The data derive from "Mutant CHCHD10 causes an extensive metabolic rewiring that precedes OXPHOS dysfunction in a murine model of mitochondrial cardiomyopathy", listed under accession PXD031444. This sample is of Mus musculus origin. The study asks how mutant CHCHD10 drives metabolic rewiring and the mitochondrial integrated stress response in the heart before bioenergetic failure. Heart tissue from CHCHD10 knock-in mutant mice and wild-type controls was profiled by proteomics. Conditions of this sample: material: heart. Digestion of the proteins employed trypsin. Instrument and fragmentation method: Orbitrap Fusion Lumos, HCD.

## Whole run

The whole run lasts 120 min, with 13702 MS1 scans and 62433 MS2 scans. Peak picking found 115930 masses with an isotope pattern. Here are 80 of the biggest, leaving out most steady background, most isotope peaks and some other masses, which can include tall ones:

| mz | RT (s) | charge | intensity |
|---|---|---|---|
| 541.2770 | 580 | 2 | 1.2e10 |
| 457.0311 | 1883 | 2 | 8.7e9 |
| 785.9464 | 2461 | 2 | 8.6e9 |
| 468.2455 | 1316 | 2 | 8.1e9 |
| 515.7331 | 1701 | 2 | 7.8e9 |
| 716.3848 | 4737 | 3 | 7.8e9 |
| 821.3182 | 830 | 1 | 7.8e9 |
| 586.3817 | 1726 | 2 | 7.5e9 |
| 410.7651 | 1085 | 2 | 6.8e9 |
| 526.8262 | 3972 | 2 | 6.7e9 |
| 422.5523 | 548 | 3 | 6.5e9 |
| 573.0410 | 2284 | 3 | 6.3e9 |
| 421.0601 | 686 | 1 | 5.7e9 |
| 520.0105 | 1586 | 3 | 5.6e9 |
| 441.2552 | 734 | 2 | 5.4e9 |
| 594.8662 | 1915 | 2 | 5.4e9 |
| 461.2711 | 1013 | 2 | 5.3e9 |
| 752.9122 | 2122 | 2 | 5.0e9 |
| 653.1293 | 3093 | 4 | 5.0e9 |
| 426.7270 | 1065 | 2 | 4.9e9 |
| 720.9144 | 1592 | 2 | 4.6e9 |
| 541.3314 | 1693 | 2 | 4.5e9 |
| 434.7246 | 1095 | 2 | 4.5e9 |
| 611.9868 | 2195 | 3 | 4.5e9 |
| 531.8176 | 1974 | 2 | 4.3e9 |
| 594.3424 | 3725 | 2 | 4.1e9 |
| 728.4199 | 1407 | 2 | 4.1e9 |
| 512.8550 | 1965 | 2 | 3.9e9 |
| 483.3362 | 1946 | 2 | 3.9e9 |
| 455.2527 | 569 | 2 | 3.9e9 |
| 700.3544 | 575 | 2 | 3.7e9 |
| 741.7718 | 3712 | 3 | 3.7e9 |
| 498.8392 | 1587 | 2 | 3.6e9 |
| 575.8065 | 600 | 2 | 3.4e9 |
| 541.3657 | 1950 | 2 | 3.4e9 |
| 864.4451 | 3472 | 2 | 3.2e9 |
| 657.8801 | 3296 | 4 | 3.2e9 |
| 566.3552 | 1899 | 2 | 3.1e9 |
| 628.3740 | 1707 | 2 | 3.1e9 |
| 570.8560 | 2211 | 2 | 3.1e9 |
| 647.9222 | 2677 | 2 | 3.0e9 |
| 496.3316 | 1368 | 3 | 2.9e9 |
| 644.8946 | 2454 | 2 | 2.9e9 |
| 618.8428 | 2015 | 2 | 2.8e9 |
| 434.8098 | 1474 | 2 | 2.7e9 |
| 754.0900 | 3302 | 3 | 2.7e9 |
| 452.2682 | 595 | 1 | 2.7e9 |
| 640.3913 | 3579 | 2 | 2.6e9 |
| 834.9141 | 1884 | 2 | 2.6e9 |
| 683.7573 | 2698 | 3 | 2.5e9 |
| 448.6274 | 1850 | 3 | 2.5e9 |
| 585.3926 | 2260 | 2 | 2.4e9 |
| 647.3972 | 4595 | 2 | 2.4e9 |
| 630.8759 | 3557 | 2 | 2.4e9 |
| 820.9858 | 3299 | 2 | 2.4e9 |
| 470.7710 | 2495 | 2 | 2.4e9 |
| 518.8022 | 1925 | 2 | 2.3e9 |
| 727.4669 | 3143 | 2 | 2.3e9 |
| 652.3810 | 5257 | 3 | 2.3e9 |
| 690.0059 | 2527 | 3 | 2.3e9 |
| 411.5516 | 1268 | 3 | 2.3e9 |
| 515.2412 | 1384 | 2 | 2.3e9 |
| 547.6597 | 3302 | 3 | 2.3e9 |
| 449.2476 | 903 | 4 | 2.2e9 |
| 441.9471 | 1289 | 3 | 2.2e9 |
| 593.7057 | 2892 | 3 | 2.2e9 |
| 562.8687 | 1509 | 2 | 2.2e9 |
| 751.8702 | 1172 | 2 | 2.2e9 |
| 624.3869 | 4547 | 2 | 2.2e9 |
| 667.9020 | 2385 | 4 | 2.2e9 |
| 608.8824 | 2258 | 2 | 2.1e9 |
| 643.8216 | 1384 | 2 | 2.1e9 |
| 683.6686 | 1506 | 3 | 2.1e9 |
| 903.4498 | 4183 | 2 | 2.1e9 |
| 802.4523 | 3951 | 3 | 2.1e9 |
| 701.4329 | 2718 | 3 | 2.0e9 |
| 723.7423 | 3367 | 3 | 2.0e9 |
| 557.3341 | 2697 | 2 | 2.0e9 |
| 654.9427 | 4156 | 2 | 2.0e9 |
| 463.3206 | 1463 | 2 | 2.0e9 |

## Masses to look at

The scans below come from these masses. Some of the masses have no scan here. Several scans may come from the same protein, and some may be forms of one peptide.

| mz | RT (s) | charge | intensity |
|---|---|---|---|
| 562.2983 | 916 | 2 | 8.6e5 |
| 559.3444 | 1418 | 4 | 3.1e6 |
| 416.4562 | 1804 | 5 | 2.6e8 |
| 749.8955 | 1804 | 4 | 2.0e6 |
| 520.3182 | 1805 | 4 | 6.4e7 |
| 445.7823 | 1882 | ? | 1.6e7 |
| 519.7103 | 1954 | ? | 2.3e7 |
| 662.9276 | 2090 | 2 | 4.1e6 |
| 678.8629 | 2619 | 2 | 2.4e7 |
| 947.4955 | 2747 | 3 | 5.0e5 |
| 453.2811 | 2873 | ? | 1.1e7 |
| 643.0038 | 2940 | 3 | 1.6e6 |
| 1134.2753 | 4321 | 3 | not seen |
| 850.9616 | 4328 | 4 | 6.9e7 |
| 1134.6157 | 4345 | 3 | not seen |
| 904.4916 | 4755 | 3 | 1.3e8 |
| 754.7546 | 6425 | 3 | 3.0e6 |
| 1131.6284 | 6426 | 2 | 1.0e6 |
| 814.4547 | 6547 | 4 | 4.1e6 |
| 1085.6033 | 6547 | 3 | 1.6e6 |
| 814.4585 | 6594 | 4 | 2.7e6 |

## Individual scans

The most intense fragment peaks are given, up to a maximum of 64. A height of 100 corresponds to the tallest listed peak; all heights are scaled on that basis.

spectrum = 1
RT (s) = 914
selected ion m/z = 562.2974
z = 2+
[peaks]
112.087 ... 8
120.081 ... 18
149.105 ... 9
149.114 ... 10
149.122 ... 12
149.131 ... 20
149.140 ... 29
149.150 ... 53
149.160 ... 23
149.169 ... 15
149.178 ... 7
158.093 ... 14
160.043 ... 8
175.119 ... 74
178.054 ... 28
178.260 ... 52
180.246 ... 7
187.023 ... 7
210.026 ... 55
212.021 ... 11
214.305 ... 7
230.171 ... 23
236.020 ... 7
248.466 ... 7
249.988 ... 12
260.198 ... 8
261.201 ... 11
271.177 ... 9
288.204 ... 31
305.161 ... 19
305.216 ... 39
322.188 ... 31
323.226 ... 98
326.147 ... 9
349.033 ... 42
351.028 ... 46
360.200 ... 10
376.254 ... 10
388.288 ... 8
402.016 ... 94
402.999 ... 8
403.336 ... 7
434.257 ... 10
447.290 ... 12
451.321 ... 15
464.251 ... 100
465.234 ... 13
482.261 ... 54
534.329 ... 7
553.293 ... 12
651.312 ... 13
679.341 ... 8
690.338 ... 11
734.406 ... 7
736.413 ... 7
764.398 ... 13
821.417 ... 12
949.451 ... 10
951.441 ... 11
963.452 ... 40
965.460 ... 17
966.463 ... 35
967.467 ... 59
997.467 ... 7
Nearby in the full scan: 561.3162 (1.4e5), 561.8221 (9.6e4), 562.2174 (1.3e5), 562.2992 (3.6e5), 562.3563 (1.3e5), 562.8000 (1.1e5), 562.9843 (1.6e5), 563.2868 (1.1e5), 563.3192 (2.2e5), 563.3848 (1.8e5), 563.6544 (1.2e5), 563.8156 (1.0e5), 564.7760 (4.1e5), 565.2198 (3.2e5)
Fragment matches: y1 175.119, y3 360.200, y6 690.338, b1 434.257, b3 651.312, b4 764.398, b5 821.417, y1-NH3 158.093, precursor-H2O^2 553.293, imm R-NH3 112.087, whole tag 305.216
Possible peptides:
1. (+304.21)-EC(+57.02)GLGQR 90%
From: SH3-containing GRB2-like protein 3-interacting protein 1 (Sgip1, Q8VD37)

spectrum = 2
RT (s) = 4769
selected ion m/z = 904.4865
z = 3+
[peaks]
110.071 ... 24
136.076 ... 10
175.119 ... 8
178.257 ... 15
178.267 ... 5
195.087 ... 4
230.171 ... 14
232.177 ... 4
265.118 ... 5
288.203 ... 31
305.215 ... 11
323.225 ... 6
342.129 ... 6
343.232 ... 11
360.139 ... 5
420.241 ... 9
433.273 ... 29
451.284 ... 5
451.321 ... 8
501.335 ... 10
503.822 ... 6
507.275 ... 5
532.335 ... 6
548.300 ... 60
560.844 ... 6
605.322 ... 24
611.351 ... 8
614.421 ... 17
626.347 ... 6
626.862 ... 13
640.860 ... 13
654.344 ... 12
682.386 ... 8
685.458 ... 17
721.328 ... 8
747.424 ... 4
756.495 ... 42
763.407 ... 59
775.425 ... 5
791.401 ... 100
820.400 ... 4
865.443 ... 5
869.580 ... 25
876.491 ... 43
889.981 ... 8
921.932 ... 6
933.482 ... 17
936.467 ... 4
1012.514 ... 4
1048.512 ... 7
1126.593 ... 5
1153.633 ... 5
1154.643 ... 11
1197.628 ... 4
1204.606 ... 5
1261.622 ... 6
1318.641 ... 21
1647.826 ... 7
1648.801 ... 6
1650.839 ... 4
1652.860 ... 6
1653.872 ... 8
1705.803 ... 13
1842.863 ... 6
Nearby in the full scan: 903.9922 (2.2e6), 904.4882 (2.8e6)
Fragment matches: y1 175.119, y2 288.203, y6 721.328, y7 820.400, y8 933.482, y9 1048.512, y11 1204.606, y12 1261.622, y13 1318.641, y17 1705.803, y18 1842.863, y18^2 921.932, b2 501.335, b3 614.421, b4 685.458, b5 756.495, b6 869.580, b7^2 503.822, b8^2 532.335, b9^2 560.844, b10^2 640.860, b16^2 889.981, imm H 110.071, whole tag 305.215
Possible peptides:
1. (+304.21)-PVIAAIHGGC(+57.02)IGGGVDLVSAC(+57.02)DIR 99%
From: Delta(3,5)-Delta(2,4)-dienoyl-CoA isomerase, mitochondrial (Ech1, O35459)

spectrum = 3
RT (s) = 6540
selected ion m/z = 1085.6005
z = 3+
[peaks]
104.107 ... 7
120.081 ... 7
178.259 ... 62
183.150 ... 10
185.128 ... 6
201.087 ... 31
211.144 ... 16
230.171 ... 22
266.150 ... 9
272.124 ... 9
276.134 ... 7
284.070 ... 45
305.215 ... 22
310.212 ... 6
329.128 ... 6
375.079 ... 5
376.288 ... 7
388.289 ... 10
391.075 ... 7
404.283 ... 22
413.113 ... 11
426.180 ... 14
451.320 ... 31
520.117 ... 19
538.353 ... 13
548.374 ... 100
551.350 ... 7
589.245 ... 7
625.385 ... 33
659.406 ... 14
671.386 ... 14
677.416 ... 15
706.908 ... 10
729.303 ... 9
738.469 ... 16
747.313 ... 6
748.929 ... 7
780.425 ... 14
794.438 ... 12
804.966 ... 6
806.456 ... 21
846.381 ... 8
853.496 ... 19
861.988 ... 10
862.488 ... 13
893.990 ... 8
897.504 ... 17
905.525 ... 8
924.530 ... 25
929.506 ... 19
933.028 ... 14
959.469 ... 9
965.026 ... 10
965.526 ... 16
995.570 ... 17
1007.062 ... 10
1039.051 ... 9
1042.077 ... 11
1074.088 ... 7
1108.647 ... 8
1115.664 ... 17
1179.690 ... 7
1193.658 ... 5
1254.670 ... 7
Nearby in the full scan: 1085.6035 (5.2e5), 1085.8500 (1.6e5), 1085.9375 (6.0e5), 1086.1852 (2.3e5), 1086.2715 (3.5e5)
Fragment matches: y1 451.320, y2 538.353, y3 625.385, y4 738.469, y5 853.496, y6 924.530, y7 995.570, y8 1108.647, y9 1179.690, b1 404.283, b2 551.350, b4 794.438, b6^2 671.386, b7^2 706.908, b8^2 780.425, b10^2 893.990, b11^2 929.506, b12^2 965.026, a1 376.288, imm F 120.081, whole tag 305.215, b12^2 isotope 965.526
Possible peptides:
1. (+304.21)-VFQDK(+304.21)DAM(+15.99)LNAAFALAADISSK(+304.21) 99%
From: Delta(3,5)-Delta(2,4)-dienoyl-CoA isomerase, mitochondrial (Ech1, O35459)

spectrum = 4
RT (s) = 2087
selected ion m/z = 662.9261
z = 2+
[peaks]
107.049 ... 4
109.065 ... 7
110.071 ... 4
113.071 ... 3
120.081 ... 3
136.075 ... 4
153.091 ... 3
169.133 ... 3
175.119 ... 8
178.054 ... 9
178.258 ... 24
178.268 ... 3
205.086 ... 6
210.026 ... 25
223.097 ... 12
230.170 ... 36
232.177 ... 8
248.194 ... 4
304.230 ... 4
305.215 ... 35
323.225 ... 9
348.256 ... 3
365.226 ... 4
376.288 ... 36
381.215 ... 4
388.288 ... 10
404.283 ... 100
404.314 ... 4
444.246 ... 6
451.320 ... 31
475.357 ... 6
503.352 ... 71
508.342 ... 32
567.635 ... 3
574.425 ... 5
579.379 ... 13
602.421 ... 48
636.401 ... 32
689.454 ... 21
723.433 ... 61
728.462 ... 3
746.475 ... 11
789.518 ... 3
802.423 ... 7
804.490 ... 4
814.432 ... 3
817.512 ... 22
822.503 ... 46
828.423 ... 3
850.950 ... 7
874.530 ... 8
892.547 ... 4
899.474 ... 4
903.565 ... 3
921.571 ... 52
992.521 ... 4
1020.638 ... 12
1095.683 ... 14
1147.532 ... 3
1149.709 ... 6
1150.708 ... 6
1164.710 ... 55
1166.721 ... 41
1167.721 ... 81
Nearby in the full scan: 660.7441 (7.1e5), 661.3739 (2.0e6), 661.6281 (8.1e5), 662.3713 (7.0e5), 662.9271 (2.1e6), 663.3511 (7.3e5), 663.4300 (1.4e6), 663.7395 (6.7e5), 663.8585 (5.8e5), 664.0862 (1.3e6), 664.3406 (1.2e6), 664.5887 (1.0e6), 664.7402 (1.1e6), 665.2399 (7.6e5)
Fragment matches: y1 451.320, y2 508.342, y3 579.379, y4 636.401, y5 723.433, y6 822.503, y7 921.571, b1 404.283, b2 503.352, b3 602.421, b4 689.454, b5 746.475, b6 817.512, b7 874.530, y6-H2O 804.490, y7-H2O 903.565, b5-H2O 728.462, a1 376.288, a2 475.357, a3 574.425, a6 789.518, whole tag 305.215
Possible peptides:
1. (+304.21)-VVVSGAGK(+304.21) 99%
From: Delta(3,5)-Delta(2,4)-dienoyl-CoA isomerase, mitochondrial (Ech1, O35459)

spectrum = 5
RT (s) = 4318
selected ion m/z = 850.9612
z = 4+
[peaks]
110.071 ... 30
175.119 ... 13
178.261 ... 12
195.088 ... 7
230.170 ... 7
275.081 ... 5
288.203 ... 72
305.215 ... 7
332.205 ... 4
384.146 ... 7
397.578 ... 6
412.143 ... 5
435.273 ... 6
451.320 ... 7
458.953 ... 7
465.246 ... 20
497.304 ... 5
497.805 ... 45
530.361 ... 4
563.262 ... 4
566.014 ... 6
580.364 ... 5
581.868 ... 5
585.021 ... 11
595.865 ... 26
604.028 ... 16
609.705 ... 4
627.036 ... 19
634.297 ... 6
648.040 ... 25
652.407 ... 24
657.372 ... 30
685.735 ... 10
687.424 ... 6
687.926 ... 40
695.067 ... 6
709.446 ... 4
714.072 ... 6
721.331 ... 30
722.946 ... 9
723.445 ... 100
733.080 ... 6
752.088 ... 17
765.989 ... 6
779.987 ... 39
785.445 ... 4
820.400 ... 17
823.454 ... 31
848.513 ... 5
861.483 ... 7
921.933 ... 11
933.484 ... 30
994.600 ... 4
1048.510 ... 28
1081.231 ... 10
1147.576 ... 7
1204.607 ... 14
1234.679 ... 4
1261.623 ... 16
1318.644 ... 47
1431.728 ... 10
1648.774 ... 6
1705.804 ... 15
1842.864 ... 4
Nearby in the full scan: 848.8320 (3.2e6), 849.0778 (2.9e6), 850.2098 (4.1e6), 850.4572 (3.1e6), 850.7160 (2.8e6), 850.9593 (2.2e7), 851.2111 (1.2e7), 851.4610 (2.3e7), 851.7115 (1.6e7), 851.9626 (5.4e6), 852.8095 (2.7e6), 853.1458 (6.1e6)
Compared with scan 2, this peptide measures about 689.38 Da heavier. Recurring here: that scan's y8, y9, y11, y12, y13, y17, y18 and y18^2. Moved by the same mass, divided by the ion's charge: scan 2's b7^2 to 848.513 (b10^2 here), b16^2 to 1234.679 (b19^2 here).
Fragment matches: y1 175.119, y2 288.203, y4 563.262, y5 634.297, y6 721.331, y7 820.400, y8 933.484, y9 1048.510, y10 1147.576, y11 1204.607, y12 1261.623, y13 1318.644, y14 1431.728, y16 1648.774, y17 1705.804, y18 1842.864, y18^2 921.933, b1 465.246, b3 994.600, b3^2 497.805, b5^2 595.865, b6^2 652.407, b7^2 687.926, b8^2 723.445, b9^2 779.987, b10^2 848.513, b10^3 566.014, b11^3 585.021, b12^3 604.028, b13^3 657.372, b14^3 695.067, b15^3 714.072, b16^3 733.080, b17^3 752.088, b19^2 1234.679, b19^3 823.454, int. HG 195.088, int. GGC(+57.02) 275.081, int. HGGC(+57.02) 412.143, int. PK(+304.21) 530.361, imm H 110.071, whole tag 305.215
Possible peptides:
1. (+304.21)-C(+57.02)PK(+304.21)PVIAAIHGGC(+57.02)IGGGVDLVSAC(+57.02)DIR 99%
From: Delta(3,5)-Delta(2,4)-dienoyl-CoA isomerase, mitochondrial (Ech1, O35459)

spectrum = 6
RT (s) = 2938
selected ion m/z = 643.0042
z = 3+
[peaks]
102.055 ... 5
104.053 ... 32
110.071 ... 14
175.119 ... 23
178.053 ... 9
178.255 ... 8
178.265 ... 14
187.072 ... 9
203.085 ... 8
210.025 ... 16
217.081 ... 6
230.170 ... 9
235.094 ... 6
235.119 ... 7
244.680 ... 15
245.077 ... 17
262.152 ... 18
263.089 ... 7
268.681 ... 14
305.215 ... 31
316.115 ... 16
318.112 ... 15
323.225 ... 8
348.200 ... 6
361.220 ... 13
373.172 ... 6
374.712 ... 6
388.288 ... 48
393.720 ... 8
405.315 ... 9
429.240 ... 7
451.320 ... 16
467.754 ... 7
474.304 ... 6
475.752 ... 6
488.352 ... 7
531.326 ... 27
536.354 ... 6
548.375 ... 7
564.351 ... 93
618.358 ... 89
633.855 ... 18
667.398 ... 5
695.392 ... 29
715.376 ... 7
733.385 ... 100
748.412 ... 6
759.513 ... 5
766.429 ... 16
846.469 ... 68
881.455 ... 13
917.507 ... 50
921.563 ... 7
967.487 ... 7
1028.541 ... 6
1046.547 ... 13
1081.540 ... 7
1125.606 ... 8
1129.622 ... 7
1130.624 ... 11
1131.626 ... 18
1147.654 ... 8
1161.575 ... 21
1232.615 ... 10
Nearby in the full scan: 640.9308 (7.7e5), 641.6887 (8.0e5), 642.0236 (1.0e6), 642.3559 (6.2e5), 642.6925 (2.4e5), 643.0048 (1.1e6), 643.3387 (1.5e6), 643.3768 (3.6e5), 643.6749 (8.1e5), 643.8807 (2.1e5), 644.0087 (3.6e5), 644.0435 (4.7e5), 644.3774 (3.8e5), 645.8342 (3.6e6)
Fragment matches: y1 175.119, y2 262.152, y3 361.220, y4 474.304, y5 531.326, y6 618.358, y7 733.385, y8 846.469, y9 917.507, y10 1046.547, y11 1161.575, y12 1232.615, b2 564.351, b3 695.392, b3^2 348.200, b4 766.429, b5 881.455, b7 1081.540, y7-H2O 715.376, y10-H2O 1028.541, b4-H2O 748.412, b4-H2O^2 374.712, a1 405.315, a2 536.354, a3 667.398, int. AD 187.072, int. MA 203.085, int. DE-CO 217.081, int. MM-CO 235.094, int. DE 245.077, int. MM 263.089, int. ADE 316.115, int. MAD 318.112, int. LDSG 373.172, imm E 102.055, imm M 104.053, whole tag 305.215
Possible peptides:
1. K(+304.21)MMADEALDSGLVSR 98%
From: Delta(3,5)-Delta(2,4)-dienoyl-CoA isomerase, mitochondrial (Ech1, O35459)

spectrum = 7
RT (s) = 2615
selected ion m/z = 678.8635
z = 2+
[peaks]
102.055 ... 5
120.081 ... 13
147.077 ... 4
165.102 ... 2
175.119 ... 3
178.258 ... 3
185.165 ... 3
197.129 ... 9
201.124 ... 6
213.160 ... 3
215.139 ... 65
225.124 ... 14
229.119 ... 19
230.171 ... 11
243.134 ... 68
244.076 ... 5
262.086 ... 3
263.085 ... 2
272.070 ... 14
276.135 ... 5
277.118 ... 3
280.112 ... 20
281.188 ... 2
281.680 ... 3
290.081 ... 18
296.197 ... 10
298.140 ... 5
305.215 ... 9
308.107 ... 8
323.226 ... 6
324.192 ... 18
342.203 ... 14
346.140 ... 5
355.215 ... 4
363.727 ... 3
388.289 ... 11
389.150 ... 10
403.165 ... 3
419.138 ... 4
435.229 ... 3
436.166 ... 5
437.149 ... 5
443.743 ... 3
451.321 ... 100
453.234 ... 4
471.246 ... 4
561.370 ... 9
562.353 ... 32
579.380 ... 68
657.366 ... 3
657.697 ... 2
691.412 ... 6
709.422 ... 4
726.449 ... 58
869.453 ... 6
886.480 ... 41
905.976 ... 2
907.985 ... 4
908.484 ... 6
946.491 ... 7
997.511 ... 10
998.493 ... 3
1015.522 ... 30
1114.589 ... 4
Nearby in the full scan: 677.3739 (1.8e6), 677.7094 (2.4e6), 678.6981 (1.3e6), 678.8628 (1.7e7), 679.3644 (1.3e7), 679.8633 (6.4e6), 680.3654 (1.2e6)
Fragment matches: y1 451.321, y2 579.380, y3 726.449, y4 886.480, y4^2 443.743, y5 1015.522, y6 1114.589, b2 243.134, b3 342.203, b4 471.246, y2-H2O 561.370, y2-NH3 562.353, y3-NH3 709.422, y4-NH3 869.453, y4-NH3^2 435.229, y5-H2O 997.511, y5-NH3 998.493, b2-H2O 225.124, b3-H2O 324.192, b4-H2O 453.234, a1 102.055, a2 215.139, int. LV-CO 185.165, int. VE-CO 201.124, int. LV 213.160, int. VE 229.119, int. EC(+57.02)-CO 262.086, int. EC(+57.02)-H2O 272.070, int. FQ 276.135, int. C(+57.02)F-CO 280.112, int. EC(+57.02) 290.081, int. C(+57.02)F 308.107, int. VEC(+57.02) 389.150, int. EC(+57.02)F-H2O 419.138, int. C(+57.02)FQ 436.166, int. EC(+57.02)F 437.149, imm F 120.081, whole tag 305.215
Possible peptides:
1. ELVEC(+57.02)FQK(+304.21) 99%
From: Delta(3,5)-Delta(2,4)-dienoyl-CoA isomerase, mitochondrial (Ech1, O35459)

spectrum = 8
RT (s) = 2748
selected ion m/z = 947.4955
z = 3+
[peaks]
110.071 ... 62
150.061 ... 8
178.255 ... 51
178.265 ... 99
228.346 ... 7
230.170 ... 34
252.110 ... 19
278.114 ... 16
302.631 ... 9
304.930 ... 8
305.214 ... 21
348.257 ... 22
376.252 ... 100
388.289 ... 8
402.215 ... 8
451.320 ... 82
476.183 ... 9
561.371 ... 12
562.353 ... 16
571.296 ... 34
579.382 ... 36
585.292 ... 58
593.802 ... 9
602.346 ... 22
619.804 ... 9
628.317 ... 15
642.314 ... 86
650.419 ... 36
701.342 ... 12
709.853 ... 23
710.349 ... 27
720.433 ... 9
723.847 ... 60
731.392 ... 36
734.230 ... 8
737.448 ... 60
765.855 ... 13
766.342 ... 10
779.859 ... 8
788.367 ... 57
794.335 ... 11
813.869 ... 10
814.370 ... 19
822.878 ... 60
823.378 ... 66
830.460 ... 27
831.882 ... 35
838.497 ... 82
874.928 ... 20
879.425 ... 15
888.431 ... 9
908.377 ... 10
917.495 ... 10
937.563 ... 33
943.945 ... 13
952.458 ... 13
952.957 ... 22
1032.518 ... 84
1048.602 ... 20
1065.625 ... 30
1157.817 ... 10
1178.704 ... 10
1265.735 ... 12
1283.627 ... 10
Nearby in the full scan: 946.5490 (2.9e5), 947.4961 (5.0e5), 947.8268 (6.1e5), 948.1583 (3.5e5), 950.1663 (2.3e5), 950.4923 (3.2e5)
Fragment matches: y1 451.320, y2 579.382, y3 650.419, y4 737.448, y5 838.497, y6 937.563, y7 1065.625, y8 1178.704, y9 1265.735, b1 376.252, b3 602.346, b4 731.392, b5 830.460, b6 917.495, b7 1032.518, b8^2 585.292, b9 1283.627, b9^2 642.314, b10^2 723.847, b11^2 788.367, b12^2 831.882, b13^2 888.431, b14^2 952.458, y2-H2O 561.371, y2-NH3 562.353, y4-NH3 720.433, y7-NH3 1048.602, b11-NH3^2 779.859, b12-H2O^2 822.878, b12-NH3^2 823.378, b13-H2O^2 879.425, b14-NH3^2 943.945, a1 348.257, int. HN 252.110, int. NY 278.114, imm H 110.071, whole tag 305.214, b14^2 isotope 952.957
Possible peptides:
1. (+304.21)-APEEVSDHNYESIQVTSAQK(+304.21) 99%
From: Delta(3,5)-Delta(2,4)-dienoyl-CoA isomerase, mitochondrial (Ech1, O35459)

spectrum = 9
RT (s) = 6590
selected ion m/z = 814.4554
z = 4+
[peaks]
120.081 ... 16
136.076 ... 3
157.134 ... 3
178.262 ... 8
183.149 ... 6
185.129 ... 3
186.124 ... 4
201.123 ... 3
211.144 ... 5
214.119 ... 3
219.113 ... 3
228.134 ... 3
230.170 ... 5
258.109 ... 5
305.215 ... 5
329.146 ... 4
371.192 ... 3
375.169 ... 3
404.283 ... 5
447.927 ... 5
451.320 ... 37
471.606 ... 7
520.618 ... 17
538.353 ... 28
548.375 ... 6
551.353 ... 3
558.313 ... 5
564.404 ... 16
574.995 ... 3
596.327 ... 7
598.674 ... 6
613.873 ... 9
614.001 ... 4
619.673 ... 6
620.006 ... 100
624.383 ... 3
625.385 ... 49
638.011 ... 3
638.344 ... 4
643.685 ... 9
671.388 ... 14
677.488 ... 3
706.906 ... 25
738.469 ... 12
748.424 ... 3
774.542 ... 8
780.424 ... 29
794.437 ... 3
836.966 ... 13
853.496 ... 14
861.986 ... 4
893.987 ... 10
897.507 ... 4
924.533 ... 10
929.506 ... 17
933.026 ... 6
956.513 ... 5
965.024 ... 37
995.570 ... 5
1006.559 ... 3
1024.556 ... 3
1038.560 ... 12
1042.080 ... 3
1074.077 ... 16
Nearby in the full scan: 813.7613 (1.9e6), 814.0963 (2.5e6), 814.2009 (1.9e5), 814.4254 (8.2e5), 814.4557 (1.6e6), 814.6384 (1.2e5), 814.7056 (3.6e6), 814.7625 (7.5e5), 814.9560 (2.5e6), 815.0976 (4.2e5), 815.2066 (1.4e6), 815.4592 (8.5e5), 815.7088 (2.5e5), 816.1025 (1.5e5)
Same neutral mass as scan 3, in a different charge state. Recurring here: that scan's b12^2, y1, y2, y3, y4, y5, y6 and y7.
Fragment matches: y1 451.320, y2 538.353, y3 625.385, y4 738.469, y5 853.496, y6 924.533, y7 995.570, b1 404.283, b2 551.353, b4 794.437, b5^2 613.873, b6^2 671.388, b7^2 706.906, b8^2 780.424, b9^2 836.966, b10^2 893.987, b11^2 929.506, b12^2 965.024, b13^2 1038.560, b14^2 1074.077, b12-NH3^2 956.513, int. AL-CO 157.134, int. AL 185.129, int. IS 201.123, int. AF 219.113, int. LN 228.134, int. AAD 258.109, int. LAAD 371.192, int. M(+15.99)LN 375.169, imm F 120.081, whole tag 305.215
Possible peptides:
1. (+304.21)-VFQDK(+304.21)DAM(+15.99)LNAAFALAADISSK(+304.21) 99%
From: Delta(3,5)-Delta(2,4)-dienoyl-CoA isomerase, mitochondrial (Ech1, O35459)

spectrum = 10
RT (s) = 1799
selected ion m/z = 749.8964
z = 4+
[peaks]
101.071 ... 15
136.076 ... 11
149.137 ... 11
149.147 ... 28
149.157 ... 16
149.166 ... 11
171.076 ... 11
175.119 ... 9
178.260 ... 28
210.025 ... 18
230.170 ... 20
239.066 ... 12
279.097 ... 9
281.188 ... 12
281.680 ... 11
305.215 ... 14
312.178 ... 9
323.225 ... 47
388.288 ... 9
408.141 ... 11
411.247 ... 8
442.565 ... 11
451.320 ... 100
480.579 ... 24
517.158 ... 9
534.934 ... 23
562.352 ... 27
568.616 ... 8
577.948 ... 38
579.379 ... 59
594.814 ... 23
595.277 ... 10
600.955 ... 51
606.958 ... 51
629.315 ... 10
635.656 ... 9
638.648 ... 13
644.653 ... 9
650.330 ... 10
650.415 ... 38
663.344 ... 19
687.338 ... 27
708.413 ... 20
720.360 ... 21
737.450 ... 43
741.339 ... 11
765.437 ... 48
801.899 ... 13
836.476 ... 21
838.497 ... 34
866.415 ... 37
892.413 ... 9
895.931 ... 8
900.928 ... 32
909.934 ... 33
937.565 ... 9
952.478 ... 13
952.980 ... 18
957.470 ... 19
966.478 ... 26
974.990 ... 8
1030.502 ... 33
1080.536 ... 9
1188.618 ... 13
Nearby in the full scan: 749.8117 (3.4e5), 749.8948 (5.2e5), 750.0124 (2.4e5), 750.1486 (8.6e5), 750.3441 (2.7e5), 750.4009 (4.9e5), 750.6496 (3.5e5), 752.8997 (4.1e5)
Compared with scan 8, the neutral mass is about 156.09 Da heavier. Shared peaks include scan 8's y1, y2, y3, y4, y5 and y6. Shifted by that mass, divided by the ion's charge: scan 8's b7 to 1188.618 (b8 here), b8^2 to 663.344 (b9^2 here), b9^2 to 720.360 (b10^2 here), b10^2 to 801.899 (b11^2 here), b11^2 to 866.415 (b12^2 here).
Fragment matches: y1 451.320, y2 579.379, y3 650.415, y4 737.450, y5 838.497, y6 937.565, b8 1188.618, b8^2 594.814, b9^2 663.344, b9^3 442.565, b10^2 720.360, b10^3 480.579, b11^2 801.899, b11^3 534.934, b12^2 866.415, b12^3 577.948, b13^2 909.934, b13^3 606.958, b14^2 966.478, b14^3 644.653, b15^2 1030.502, b15^3 687.338, y2-NH3 562.352, y2-NH3^2 281.680, b13-H2O^2 900.928, b14-H2O^2 957.470, imm Q 101.071, imm Y 136.076, whole tag 305.215
Possible peptides:
1. (+304.21)-RAPEEVSDHNYESIQVTSAQK(+304.21) 99%
From: Delta(3,5)-Delta(2,4)-dienoyl-CoA isomerase, mitochondrial (Ech1, O35459)

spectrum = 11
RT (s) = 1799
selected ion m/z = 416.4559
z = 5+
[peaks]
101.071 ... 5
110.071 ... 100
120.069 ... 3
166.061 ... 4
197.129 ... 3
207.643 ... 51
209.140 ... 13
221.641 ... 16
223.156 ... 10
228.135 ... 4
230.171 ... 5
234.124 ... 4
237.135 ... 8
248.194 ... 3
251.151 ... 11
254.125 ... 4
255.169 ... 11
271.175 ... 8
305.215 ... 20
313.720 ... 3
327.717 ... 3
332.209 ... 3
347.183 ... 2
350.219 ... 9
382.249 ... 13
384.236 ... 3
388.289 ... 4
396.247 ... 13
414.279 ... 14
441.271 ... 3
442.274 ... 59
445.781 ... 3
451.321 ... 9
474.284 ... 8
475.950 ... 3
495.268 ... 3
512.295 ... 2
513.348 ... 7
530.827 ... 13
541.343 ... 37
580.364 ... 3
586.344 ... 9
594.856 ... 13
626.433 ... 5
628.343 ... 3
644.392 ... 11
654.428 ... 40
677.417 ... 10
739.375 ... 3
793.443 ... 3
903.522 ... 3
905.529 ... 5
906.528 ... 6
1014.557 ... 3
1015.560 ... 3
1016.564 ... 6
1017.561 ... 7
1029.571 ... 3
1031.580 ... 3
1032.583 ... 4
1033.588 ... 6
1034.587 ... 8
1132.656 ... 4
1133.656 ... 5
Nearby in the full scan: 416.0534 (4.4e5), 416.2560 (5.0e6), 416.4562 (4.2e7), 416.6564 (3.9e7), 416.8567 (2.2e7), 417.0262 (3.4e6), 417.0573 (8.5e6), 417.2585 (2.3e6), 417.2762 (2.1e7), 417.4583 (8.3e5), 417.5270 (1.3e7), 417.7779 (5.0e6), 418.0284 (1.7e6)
Fragment matches: y1 451.321, y2 580.364, y3 677.417, y5^2 474.284, y6^2 530.827, y7^2 594.856, y8^2 644.392, b1 442.274, b1^2 221.641, b2 541.343, b2^2 271.175, b3 654.428, b3^2 327.717, b4^2 396.247, b5^2 445.781, y7-NH3^2 586.344, a1 414.279, a2 513.348, a3 626.433, int. HV-CO 209.140, int. LH-CO 223.156, int. VQ 228.135, int. HV 237.135, int. LH 251.151, int. VLH 350.219, int. LNR 384.236, int. QLNR 512.295, imm Q 101.071, imm H 110.071, whole tag 305.215
Possible peptides:
1. (+304.21)-HVLHVQLNRPEK(+304.21) 99%
From: Delta(3,5)-Delta(2,4)-dienoyl-CoA isomerase, mitochondrial (Ech1, O35459)

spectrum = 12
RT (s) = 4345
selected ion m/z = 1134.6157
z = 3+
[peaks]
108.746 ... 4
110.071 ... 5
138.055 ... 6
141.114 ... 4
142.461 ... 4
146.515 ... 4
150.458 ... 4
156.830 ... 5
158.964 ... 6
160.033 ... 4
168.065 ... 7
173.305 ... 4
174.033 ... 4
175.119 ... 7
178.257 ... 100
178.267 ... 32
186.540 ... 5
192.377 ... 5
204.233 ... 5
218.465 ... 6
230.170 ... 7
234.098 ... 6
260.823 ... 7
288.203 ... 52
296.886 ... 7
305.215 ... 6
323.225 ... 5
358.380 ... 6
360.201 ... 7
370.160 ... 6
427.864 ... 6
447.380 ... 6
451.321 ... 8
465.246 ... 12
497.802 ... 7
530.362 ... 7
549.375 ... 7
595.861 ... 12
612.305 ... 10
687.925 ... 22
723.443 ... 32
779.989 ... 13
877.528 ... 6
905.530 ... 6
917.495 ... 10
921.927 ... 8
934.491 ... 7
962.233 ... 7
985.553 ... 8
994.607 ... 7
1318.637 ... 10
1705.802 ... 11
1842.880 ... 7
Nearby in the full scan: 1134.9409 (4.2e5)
Fragment matches: y1 175.119, y2 288.203, y13 1318.637, y17 1705.802, y18 1842.880, y18^2 921.927, b1 465.246, b3 994.607, b3^2 497.802, b5^2 595.861, b7^2 687.925, b8^2 723.443, b9^2 779.989, b12^2 905.530, b13^2 985.553, imm H 110.071, whole tag 305.215
Possible peptides:
1. (+304.21)-C(+57.02)PK(+304.21)PVIAAIHGGC(+57.02)IGGGVDLVSAC(+57.02)DIR as its M+1 isotope 90%
From: Delta(3,5)-Delta(2,4)-dienoyl-CoA isomerase, mitochondrial (Ech1, O35459)

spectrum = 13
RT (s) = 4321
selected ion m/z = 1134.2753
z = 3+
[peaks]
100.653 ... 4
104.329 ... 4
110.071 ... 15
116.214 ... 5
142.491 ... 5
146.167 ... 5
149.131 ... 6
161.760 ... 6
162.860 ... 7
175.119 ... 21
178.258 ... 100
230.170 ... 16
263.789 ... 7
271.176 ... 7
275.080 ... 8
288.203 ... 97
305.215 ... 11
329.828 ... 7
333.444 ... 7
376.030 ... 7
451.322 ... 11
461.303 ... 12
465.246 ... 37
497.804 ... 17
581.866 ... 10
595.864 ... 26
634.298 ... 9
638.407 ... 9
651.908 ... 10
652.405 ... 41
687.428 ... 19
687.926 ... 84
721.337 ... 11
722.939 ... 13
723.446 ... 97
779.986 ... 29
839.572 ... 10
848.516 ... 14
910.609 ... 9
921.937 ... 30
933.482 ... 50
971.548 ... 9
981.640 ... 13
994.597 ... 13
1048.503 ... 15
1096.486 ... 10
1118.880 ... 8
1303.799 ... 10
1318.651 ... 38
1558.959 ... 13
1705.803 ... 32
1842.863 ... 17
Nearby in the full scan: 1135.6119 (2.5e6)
Same neutral mass as scan 5, at another charge and at about the same time. Recurring here: scan 5's y5, y6, y8, y9, y13, y17, y18 and y18^2.
Fragment matches: y1 175.119, y2 288.203, y5 634.298, y6 721.337, y8 933.482, y9 1048.503, y13 1318.651, y17 1705.803, y18 1842.863, y18^2 921.937, b1 465.246, b3 994.597, b3^2 497.804, b5^2 595.864, b6 1303.799, b6^2 652.405, b7^2 687.926, b8^2 723.446, b9 1558.959, b9^2 779.986, b10^2 848.516, y2-NH3 271.176, int. GGC(+57.02) 275.080, int. PK(+304.21)PVI 839.572, int. PK(+304.21)PVIA 910.609, imm H 110.071, whole tag 305.215
Possible peptides:
1. (+304.21)-C(+57.02)PK(+304.21)PVIAAIHGGC(+57.02)IGGGVDLVSAC(+57.02)DIR 99%
From: Delta(3,5)-Delta(2,4)-dienoyl-CoA isomerase, mitochondrial (Ech1, O35459)

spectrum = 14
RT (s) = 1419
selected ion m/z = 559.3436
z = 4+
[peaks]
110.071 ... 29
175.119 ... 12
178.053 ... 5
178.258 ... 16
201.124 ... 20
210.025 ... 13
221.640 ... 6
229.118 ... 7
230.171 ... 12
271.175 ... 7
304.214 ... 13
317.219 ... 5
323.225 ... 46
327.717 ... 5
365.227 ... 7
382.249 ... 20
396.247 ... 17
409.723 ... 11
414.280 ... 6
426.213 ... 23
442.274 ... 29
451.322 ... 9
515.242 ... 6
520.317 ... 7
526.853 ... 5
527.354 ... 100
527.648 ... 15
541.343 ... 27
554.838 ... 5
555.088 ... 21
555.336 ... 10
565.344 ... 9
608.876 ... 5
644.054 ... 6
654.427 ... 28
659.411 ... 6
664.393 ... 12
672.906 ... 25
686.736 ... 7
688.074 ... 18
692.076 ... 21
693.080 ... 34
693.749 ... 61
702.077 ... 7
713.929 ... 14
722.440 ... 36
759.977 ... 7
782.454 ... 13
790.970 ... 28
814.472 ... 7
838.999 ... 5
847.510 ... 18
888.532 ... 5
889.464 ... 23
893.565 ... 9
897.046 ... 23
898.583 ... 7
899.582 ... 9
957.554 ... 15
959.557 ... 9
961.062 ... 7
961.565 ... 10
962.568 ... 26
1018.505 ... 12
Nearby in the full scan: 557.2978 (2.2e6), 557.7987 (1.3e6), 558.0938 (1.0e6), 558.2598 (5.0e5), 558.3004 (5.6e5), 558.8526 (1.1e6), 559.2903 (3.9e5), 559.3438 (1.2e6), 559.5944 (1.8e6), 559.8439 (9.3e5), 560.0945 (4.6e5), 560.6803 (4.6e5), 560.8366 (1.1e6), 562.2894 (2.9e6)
Compared with scan 11, the neutral mass is about 156.10 Da heavier. Recurring here: scan 11's b1, b1^2, b2, b2^2, b3, b3^2 and b4^2. Shifted by that mass, divided by the ion's charge: that scan's y6^2 to 608.876 (y7^2 here), y7^2 to 672.906 (y8^2 here), y8^2 to 722.440 (y9^2 here).
Fragment matches: y1 175.119, y2^2 304.214, y7^2 608.876, y8^2 672.906, y9^2 722.440, y10^2 790.970, y10^3 527.648, y11^2 847.510, y11^3 565.344, y12^2 897.046, b1 442.274, b1^2 221.640, b2 541.343, b2^2 271.175, b3 654.427, b3^2 327.717, b4^2 396.247, b11^2 814.472, y8-NH3^2 664.393, y9-NH3^2 713.929, y10-NH3^2 782.454, y11-NH3^2 838.999, y12-NH3^2 888.532, a1 414.280, precursor-H2O^4 554.838, precursor-NH3^4 555.088, imm H 110.071, precursor-NH3^4 isotope 555.336
Possible peptides:
1. (+304.21)-HVLHVQLNRPEK(+304.21)R 99%
From: Delta(3,5)-Delta(2,4)-dienoyl-CoA isomerase, mitochondrial (Ech1, O35459)

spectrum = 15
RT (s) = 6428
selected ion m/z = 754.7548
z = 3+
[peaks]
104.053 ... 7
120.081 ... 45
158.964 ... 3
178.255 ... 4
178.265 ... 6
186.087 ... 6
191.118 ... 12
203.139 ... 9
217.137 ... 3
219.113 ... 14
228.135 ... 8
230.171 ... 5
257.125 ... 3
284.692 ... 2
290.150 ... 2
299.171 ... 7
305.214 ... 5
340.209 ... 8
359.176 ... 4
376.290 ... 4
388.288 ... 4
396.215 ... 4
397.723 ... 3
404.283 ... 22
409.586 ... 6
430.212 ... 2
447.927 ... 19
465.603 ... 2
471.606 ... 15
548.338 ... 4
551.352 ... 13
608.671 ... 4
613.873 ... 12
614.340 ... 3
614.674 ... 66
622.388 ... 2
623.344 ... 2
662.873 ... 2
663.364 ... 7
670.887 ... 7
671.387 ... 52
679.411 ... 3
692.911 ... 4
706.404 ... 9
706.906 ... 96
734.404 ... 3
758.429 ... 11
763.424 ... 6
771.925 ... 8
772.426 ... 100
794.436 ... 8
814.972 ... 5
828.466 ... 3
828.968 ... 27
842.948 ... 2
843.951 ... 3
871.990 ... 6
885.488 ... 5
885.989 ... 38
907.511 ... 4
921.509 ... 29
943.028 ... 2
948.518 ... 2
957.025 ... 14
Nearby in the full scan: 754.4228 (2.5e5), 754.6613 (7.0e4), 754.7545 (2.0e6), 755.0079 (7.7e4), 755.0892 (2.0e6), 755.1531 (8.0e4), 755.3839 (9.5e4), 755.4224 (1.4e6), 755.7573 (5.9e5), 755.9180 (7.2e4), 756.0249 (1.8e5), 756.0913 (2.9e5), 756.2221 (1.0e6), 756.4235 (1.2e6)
Compared with scan 3, this peptide measures about 992.54 Da lighter. Shared peaks include scan 3's b1, b2, b4, b6^2 and b7^2.
Fragment matches: y2 203.139, b1 404.283, b2 551.352, b3 679.411, b4 794.436, b5^2 613.873, b6^2 671.387, b7^2 706.906, b8^2 772.426, b9^2 828.968, b10^2 885.989, b11^2 921.509, b12^2 957.025, b6-NH3^2 662.873, b8-H2O^2 763.424, b12-NH3^2 948.518, a1 376.290, int. NA 186.087, int. AF-CO 191.118, int. AF 219.113, int. LN 228.135, int. NAA 257.125, int. AAF 290.150, int. LNA 299.171, int. MLN 359.176, int. AMLN 430.212, int. DK(+304.21) 548.338, int. DK(+304.21)D 663.364, int. DK(+304.21)DA 734.404, imm M 104.053, imm F 120.081, whole tag 305.214
Possible peptides:
1. (+304.21)-VFQDK(+304.21)DAMLNAAFAL 99%
From: Delta(3,5)-Delta(2,4)-dienoyl-CoA isomerase, mitochondrial (Ech1, O35459)

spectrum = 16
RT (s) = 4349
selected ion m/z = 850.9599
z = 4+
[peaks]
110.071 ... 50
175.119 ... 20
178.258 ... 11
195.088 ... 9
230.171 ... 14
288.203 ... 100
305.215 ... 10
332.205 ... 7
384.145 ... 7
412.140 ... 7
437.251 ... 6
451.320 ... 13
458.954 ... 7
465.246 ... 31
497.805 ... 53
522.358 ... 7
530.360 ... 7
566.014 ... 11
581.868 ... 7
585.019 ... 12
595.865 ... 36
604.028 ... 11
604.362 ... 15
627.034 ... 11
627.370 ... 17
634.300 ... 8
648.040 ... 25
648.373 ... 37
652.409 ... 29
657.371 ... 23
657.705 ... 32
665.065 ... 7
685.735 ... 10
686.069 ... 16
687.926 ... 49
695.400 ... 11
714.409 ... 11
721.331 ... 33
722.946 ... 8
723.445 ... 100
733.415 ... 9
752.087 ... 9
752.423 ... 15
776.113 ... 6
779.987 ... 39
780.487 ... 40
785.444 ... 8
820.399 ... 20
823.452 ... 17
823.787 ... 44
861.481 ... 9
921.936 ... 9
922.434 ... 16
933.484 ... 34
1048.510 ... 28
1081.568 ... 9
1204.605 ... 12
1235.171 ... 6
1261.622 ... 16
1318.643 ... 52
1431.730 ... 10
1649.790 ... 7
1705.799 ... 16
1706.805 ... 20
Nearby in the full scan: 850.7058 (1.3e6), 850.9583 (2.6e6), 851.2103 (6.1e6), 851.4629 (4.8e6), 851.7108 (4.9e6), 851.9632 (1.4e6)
Same precursor as scan 5. The peaks in common include that scan's y8, y9, y11, y12, y13, y14, y17 and y18^2.
Fragment matches: y1 175.119, y2 288.203, y5 634.300, y6 721.331, y7 820.399, y8 933.484, y9 1048.510, y11 1204.605, y12 1261.622, y13 1318.643, y14 1431.730, y17 1705.799, y18^2 921.936, b1 465.246, b3^2 497.805, b5^2 595.865, b6^2 652.409, b7^2 687.926, b8^2 723.445, b9^2 779.987, b10^3 566.014, b11^3 585.019, b12^3 604.028, b13^3 657.371, b17^3 752.087, b19^3 823.452, a1 437.251, int. HG 195.088, int. HGGC(+57.02) 412.140, int. PK(+304.21) 530.360, imm H 110.071, whole tag 305.215, b12^3 isotope 604.362, b13^3 isotope 657.705, b17^3 isotope 752.423, b9^2 isotope 780.487, b19^3 isotope 823.787, y18^2 isotope 922.434, y17 isotope 1706.805
Possible peptides:
1. (+304.21)-C(+57.02)PK(+304.21)PVIAAIHGGC(+57.02)IGGGVDLVSAC(+57.02)DIR 99%
From: Delta(3,5)-Delta(2,4)-dienoyl-CoA isomerase, mitochondrial (Ech1, O35459)

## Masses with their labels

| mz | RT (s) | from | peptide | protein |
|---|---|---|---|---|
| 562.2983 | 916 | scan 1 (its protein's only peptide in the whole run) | (+304.21)-EC(+57.02)GLGQR | Sgip1 (rests on one peptide) |
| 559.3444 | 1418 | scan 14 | (+304.21)-HVLHVQLNRPEK(+304.21)R | Ech1 |
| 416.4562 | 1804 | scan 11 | (+304.21)-HVLHVQLNRPEK(+304.21) | Ech1 |
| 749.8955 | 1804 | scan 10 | (+304.21)-RAPEEVSDHNYESIQVTSAQK(+304.21) | Ech1 |
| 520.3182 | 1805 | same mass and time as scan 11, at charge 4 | (+304.21)-HVLHVQLNRPEK(+304.21) | Ech1 |
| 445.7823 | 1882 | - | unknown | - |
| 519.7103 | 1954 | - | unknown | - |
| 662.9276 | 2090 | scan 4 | (+304.21)-VVVSGAGK(+304.21) | Ech1 |
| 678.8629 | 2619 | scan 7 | ELVEC(+57.02)FQK(+304.21) | Ech1 |
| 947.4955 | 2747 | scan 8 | (+304.21)-APEEVSDHNYESIQVTSAQK(+304.21) | Ech1 |
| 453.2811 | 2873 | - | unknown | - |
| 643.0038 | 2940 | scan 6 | K(+304.21)MMADEALDSGLVSR | Ech1 |
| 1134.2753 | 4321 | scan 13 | (+304.21)-C(+57.02)PK(+304.21)PVIAAIHGGC(+57.02)IGGGVDLVSAC(+57.02)DIR | Ech1 |
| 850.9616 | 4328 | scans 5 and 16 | (+304.21)-C(+57.02)PK(+304.21)PVIAAIHGGC(+57.02)IGGGVDLVSAC(+57.02)DIR | Ech1 |
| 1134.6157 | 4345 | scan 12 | (+304.21)-C(+57.02)PK(+304.21)PVIAAIHGGC(+57.02)IGGGVDLVSAC(+57.02)DIR as its M+1 isotope | Ech1 |
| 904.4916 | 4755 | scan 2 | (+304.21)-PVIAAIHGGC(+57.02)IGGGVDLVSAC(+57.02)DIR | Ech1 |
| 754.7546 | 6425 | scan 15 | (+304.21)-VFQDK(+304.21)DAMLNAAFAL | Ech1 |
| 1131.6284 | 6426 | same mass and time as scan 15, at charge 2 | (+304.21)-VFQDK(+304.21)DAMLNAAFAL | Ech1 |
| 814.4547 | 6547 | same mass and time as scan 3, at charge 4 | (+304.21)-VFQDK(+304.21)DAM(+15.99)LNAAFALAADISSK(+304.21) | Ech1 |
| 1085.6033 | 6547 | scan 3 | (+304.21)-VFQDK(+304.21)DAM(+15.99)LNAAFALAADISSK(+304.21) | Ech1 |
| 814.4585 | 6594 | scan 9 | (+304.21)-VFQDK(+304.21)DAM(+15.99)LNAAFALAADISSK(+304.21) | Ech1 |

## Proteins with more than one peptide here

- Scans 2, 3, 4, 5, 6, 7, 8, 9, 10, 11, 12, 13, 14, 15 and 16: 11 peptides of Delta(3,5)-Delta(2,4)-dienoyl-CoA isomerase, mitochondrial (Ech1, O35459). These scans cover residues 44-77, 87-94, 104-111, 158-184 and 230-266 of its 327 residues.